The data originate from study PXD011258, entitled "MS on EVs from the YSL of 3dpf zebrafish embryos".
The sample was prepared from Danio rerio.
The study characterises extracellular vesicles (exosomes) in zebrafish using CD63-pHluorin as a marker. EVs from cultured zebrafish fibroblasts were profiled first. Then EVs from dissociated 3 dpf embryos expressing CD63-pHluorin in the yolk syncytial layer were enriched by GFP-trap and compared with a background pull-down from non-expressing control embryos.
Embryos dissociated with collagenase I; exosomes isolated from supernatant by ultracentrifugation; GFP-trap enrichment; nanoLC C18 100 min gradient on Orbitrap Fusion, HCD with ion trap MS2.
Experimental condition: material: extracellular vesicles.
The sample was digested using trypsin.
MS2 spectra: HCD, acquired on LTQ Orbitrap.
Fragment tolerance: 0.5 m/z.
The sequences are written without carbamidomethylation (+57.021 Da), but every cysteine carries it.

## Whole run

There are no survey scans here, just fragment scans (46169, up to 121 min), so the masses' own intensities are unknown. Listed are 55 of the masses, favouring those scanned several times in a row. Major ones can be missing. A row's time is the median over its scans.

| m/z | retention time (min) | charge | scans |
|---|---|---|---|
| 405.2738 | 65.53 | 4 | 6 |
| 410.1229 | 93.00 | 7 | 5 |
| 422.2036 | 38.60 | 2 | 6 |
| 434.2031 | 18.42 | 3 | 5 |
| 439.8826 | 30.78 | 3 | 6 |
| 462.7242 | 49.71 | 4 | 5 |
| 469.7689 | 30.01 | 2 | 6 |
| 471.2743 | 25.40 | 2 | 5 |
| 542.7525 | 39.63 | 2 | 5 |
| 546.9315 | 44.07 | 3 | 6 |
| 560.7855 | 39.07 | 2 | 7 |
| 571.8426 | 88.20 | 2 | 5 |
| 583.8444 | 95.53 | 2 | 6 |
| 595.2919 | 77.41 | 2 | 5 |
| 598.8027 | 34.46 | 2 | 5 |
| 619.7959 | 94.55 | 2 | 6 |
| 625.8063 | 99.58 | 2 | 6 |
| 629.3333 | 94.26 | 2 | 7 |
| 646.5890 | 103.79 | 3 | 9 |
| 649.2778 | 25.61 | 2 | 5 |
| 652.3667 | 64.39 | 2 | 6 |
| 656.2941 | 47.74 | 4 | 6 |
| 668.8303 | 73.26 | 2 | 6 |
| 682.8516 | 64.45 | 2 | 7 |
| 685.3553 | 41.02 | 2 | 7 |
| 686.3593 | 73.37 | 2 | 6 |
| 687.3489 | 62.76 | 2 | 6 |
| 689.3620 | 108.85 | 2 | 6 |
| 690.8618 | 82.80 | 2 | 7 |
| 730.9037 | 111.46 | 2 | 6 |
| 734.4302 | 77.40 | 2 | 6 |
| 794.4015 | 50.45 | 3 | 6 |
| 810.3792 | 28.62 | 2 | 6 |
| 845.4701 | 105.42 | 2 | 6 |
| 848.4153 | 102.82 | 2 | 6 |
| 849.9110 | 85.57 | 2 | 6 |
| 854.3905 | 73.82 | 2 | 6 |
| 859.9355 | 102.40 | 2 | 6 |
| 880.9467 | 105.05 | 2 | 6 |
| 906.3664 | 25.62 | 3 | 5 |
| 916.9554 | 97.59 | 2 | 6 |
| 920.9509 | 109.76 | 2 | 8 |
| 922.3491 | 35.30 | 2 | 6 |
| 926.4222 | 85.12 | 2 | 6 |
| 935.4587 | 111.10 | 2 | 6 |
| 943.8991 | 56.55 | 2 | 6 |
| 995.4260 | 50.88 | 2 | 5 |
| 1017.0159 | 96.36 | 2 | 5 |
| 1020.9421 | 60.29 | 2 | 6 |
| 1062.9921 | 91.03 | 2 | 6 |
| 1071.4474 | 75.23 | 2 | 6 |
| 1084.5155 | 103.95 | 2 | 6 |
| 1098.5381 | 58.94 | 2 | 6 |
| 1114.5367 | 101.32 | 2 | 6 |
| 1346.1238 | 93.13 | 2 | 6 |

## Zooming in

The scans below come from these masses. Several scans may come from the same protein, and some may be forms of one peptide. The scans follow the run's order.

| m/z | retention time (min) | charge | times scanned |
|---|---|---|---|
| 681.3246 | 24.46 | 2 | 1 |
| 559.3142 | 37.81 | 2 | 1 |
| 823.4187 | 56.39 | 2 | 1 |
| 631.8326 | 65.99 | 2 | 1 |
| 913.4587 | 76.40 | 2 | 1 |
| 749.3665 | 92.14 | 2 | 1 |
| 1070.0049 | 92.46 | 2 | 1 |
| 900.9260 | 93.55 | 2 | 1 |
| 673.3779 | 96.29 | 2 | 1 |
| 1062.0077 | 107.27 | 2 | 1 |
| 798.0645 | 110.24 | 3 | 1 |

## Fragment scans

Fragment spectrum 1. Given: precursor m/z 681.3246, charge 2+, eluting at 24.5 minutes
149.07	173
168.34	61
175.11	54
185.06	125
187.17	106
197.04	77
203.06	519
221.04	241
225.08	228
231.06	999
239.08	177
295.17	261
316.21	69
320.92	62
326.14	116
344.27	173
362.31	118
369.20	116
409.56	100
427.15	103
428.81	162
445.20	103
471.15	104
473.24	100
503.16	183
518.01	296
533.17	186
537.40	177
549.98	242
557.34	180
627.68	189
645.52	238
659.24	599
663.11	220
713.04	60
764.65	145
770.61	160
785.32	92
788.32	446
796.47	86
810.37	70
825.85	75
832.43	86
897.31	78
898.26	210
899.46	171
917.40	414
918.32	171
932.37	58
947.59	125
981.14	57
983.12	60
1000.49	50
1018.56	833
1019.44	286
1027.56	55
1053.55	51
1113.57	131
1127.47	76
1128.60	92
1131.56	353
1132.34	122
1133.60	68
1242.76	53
Leading candidate: TELTEEPAEQSK
Confidence: 0.99
Peak identities:
203.06  a2
231.06  b2
316.21  a3
326.14  b3-H2O
344.27  b3 or y3-H2O
362.31  y3
427.15  b4-H2O
445.20  b4
473.24  y4-H2O
659.24  y6
788.32  y7
917.40  y8
918.32  y8 M+1
1018.56  y9
1019.44  y9 M+1
1113.57  y10-H2O
1128.60  b10
1131.56  y10

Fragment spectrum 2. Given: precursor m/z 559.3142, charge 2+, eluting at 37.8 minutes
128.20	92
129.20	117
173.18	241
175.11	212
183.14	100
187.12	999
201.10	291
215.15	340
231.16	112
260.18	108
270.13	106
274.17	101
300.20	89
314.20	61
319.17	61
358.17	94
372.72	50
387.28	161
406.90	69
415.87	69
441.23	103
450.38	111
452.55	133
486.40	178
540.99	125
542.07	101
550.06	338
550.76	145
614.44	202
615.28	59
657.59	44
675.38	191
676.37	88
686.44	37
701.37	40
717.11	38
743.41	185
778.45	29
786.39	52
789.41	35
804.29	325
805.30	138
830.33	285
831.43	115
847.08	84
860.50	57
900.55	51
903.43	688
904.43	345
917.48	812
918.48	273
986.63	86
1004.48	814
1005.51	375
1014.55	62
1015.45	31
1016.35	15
Leading candidate: ISSSEQVIVR
Confidence: 0.99
Peak identities:
173.18  a2
175.11  y1
183.14  b2-H2O
201.10  b2
260.18  a3
270.13  b3-H2O
274.17  y2
358.17  b4-NH3
372.72  y6++
387.28  y3
406.90  y7-H2O++
415.87  y7++
450.38  y8-H2O++
486.40  y4
550.06  parent-H2O++
614.44  y5
743.41  y6
830.33  y7
831.43  y7 M+1
900.55  y8-NH3
917.48  y8
918.48  y8 M+1
1004.48  y9
1005.51  y9 M+1

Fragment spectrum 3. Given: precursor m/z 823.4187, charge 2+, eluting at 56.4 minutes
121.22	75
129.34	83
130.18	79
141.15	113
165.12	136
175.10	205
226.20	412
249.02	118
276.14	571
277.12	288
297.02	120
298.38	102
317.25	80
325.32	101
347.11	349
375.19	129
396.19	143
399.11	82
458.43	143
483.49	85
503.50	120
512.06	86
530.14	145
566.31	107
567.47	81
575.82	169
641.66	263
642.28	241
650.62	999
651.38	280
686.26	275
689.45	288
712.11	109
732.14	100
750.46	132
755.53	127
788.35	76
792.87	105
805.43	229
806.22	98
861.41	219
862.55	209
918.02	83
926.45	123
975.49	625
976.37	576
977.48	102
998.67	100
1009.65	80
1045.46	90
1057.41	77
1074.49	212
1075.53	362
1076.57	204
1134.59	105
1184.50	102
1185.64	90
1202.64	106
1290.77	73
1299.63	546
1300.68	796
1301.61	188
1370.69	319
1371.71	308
Leading candidate: FQAPQVNGDSVQTVR
Confidence: 0.99
Peak identities:
175.10  y1
276.14  b2
347.11  b3
375.19  y3
650.62  y12++
689.45  y6
861.41  y8
975.49  y9
1057.41  y10-NH3
1074.49  y10
1202.64  y11
1299.63  y12
1370.69  y13
1371.71  y13 M+1

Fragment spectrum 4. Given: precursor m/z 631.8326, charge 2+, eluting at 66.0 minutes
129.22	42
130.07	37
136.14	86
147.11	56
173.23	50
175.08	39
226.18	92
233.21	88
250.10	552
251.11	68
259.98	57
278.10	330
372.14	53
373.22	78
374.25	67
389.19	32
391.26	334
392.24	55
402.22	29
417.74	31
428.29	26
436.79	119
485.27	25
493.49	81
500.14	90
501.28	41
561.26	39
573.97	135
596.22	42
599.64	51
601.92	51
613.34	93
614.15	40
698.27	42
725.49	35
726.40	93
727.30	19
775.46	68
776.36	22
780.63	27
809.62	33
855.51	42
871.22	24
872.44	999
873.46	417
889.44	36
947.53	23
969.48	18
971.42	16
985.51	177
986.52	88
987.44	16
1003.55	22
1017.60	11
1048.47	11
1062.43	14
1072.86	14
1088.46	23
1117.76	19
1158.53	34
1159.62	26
Leading candidate: NYLPNCQLIK
Confidence: 0.99
Peak identities:
136.14  imm. Y
147.11  y1
250.10  a2
278.10  b2
391.26  b3
392.24  b3 M+1
436.79  y7++
493.49  y8++
501.28  y4
775.46  y6
776.36  y6 M+1
855.51  y7-NH3
872.44  y7
873.46  y7 M+1
985.51  y8
986.52  y8 M+1
1003.55  b8

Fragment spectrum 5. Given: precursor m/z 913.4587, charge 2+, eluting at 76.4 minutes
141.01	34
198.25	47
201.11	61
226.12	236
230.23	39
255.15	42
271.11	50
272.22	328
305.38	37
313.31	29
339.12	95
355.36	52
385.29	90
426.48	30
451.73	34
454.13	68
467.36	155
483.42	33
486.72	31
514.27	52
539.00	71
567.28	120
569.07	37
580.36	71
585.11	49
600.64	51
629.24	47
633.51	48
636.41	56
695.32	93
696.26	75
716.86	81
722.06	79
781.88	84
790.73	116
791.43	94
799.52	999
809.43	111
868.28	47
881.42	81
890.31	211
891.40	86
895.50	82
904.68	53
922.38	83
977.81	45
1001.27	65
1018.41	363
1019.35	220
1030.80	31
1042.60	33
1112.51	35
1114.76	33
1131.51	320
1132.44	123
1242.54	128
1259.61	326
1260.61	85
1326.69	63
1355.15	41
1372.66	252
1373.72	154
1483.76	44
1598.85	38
Leading candidate: LDPQLQLQCSEEIPR
Confidence: 0.99
Peak identities:
201.11  a2
255.15  y2-NH3
272.22  y2
385.29  y3
454.13  b4
514.27  y4
567.28  b5
695.32  b6
791.43  b7-NH3
799.52  y13++
890.31  y7
891.40  y7 M+1
1018.41  y8
1019.35  y8 M+1
1131.51  y9
1132.44  y9 M+1
1242.54  y10-NH3
1259.61  y10
1260.61  y10 M+1
1372.66  y11
1373.72  y11 M+1
1483.76  y12-NH3

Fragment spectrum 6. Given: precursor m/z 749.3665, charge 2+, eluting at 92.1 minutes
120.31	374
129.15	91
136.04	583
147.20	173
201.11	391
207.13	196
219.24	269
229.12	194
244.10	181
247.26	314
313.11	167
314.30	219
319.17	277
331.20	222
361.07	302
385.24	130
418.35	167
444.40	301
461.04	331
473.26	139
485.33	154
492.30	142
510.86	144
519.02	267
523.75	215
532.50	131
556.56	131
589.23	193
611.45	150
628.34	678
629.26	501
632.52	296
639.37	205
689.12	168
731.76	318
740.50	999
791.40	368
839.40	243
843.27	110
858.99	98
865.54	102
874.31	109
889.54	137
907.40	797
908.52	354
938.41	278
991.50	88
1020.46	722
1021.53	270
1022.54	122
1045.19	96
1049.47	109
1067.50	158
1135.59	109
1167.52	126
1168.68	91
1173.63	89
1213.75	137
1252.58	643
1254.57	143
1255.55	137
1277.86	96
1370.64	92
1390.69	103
Leading candidate: QDSFLCDLTVATK
Confidence: 0.99
Peak identities:
120.31  imm. F
129.15  y1-H2O
147.20  y1
244.10  b2
313.11  b3-H2O
319.17  y3
331.20  b3
418.35  y4
461.04  b4-NH3
510.86  y9++
632.52  y6
740.50  parent-H2O++
907.40  y8
908.52  y8 M+1
1020.46  y9
1021.53  y9 M+1
1167.52  y10
1168.68  y10 M+1
1254.57  y11
1255.55  y11 M+1

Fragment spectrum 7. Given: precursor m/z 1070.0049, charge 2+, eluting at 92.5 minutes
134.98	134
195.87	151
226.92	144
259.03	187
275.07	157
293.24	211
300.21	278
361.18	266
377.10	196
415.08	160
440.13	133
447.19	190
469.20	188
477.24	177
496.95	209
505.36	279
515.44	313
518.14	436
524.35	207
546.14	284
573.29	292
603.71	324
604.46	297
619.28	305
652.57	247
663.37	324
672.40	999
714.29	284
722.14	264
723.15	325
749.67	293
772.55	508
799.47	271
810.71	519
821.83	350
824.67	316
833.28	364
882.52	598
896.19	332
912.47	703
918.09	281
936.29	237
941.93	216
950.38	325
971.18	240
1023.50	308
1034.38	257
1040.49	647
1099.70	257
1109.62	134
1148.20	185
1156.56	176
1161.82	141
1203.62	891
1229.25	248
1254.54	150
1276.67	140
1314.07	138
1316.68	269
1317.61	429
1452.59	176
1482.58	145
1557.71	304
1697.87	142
Leading candidate: DPYENGFLYGTPLPQDQGK
Confidence: 0.99
Peak identities:
447.19  y4
477.24  a4
505.36  b4
619.28  b5
672.40  y6
882.52  y8
1040.49  y10
1156.56  b10
1203.62  y11
1316.68  y12

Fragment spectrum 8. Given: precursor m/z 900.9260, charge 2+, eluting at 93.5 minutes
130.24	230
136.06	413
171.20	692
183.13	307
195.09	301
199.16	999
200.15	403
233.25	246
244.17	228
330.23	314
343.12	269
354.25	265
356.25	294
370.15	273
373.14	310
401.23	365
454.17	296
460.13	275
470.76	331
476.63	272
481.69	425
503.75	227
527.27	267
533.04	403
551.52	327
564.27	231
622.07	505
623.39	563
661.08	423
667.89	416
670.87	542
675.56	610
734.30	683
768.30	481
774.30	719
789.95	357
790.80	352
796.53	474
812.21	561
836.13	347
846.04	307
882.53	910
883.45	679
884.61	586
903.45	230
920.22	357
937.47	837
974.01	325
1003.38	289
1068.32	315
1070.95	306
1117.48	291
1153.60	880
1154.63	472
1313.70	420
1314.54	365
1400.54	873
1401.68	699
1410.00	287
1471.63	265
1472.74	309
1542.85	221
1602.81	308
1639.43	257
Leading candidate: VVMASCSEYIQNMLR
Confidence: 0.99
Peak identities:
136.06  imm. Y
171.20  a2
199.16  b2
330.23  b3
401.23  b4
460.13  a5
533.04  y4
661.08  y5
774.30  y6
937.47  y7
1153.60  y9
1154.63  y9 M+1
1313.70  y10
1314.54  y10 M+1
1400.54  y11
1401.68  y11 M+1
1471.63  y12
1602.81  y13

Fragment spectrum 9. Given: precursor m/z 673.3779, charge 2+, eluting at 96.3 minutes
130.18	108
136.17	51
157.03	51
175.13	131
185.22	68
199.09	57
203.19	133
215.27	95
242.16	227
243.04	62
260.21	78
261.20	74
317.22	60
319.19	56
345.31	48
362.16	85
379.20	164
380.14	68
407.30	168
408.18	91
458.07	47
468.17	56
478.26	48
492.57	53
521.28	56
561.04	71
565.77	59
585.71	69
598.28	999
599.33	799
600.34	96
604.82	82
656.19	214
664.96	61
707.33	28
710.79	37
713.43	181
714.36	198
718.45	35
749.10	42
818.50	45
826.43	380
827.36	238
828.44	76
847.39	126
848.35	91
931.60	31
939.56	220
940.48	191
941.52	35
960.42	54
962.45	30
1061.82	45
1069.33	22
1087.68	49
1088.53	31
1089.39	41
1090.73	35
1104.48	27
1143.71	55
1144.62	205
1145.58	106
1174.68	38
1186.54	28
Leading candidate: unidentified

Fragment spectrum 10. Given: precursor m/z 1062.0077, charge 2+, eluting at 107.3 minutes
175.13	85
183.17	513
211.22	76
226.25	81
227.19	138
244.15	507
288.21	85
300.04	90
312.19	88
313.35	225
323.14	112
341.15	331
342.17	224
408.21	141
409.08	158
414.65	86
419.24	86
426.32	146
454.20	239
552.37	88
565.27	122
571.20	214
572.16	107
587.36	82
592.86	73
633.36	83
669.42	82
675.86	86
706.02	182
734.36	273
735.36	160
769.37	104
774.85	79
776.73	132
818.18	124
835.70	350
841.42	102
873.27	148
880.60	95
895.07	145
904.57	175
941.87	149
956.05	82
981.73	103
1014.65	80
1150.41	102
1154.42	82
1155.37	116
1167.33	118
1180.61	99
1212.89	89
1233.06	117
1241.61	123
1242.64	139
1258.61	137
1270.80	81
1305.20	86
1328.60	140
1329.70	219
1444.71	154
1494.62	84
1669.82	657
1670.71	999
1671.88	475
Leading candidate: ENPIPEDSSSYGIYPWLR
Confidence: 0.99
Peak identities:
175.13  y1
227.19  b2-NH3
244.15  b2
288.21  y2
323.14  b3-H2O
341.15  b3
426.32  a4
454.20  b4
571.20  y4
572.16  y4 M+1
734.36  y5
735.36  y5 M+1
835.70  y14++
904.57  y7
1241.61  y10
1258.61  b12-H2O
1328.60  y11
1669.82  y14

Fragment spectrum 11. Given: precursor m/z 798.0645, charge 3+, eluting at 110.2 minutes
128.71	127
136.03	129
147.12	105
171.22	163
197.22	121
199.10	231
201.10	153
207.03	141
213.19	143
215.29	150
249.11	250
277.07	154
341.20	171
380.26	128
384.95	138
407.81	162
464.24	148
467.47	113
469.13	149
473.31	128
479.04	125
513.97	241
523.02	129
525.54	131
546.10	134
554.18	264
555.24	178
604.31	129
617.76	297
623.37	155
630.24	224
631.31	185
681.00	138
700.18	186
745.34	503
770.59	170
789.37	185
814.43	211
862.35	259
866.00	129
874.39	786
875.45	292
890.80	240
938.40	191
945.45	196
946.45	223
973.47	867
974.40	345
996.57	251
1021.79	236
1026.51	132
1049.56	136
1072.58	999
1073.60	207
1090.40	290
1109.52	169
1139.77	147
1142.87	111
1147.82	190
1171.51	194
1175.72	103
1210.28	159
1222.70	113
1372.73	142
Leading candidate: FEPQDQLYSLVVVEDNNNIR
Confidence: 0.99
Peak identities:
136.03  imm. Y
249.11  a2
277.07  b2
630.24  y5
745.34  y6 or b6
874.39  y7
875.45  y7 M+1
946.45  y16++
973.47  y8
974.40  y8 M+1
1049.56  y18-H2O++
1072.58  y9
1073.60  y9 M+1
1090.40  b9-H2O
1109.52  b19++
1171.51  y10

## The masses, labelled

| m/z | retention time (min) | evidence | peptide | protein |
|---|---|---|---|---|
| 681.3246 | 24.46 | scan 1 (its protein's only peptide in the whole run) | TELTEEPAEQSK | Aspartyl/asparaginyl beta-hydroxylase isoform X3 (A0A2R8QJF6) (rests on one peptide) |
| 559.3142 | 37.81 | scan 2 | ISSSEQVIVR | phex |
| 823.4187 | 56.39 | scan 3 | FQAPQVNGDSVQTVR | a2m3a |
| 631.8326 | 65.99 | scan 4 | NYLPNCQLIK | pon3.1 |
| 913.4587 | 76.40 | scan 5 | LDPQLQLQCSEEIPR | glg1a |
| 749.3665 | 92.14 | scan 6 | QDSFLCDLTVATK | klhl31 |
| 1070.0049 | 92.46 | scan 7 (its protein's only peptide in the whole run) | DPYENGFLYGTPLPQDQGK | sgca (rests on one peptide) |
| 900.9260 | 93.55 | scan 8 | VVMASCSEYIQNMLR | klhl31 |
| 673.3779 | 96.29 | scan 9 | no label | - |
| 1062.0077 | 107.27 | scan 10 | ENPIPEDSSSYGIYPWLR | phex |
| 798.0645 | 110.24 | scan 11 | FEPQDQLYSLVVVEDNNNIR | a2m3a |

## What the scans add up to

- Scans 2 and 10: 2 peptides of Phosphate-regulating neutral endopeptidase PHEX isoform X1 (phex, A0AC58IPQ3). These scans cover residues 89-106 and 329-338 of its 745 residues.
- Scans 3 and 11: 2 peptides of Pregnancy zone protein isoform X5 (a2m3a, A0A8M6YXV1). These scans cover residues 108-122 and 173-192 of its 1465 residues.
- Scans 6 and 8: 2 peptides of Kelch-like protein 31 (klhl31, Q6Q7X9). These scans cover residues 69-81 and 90-104 of its 635 residues.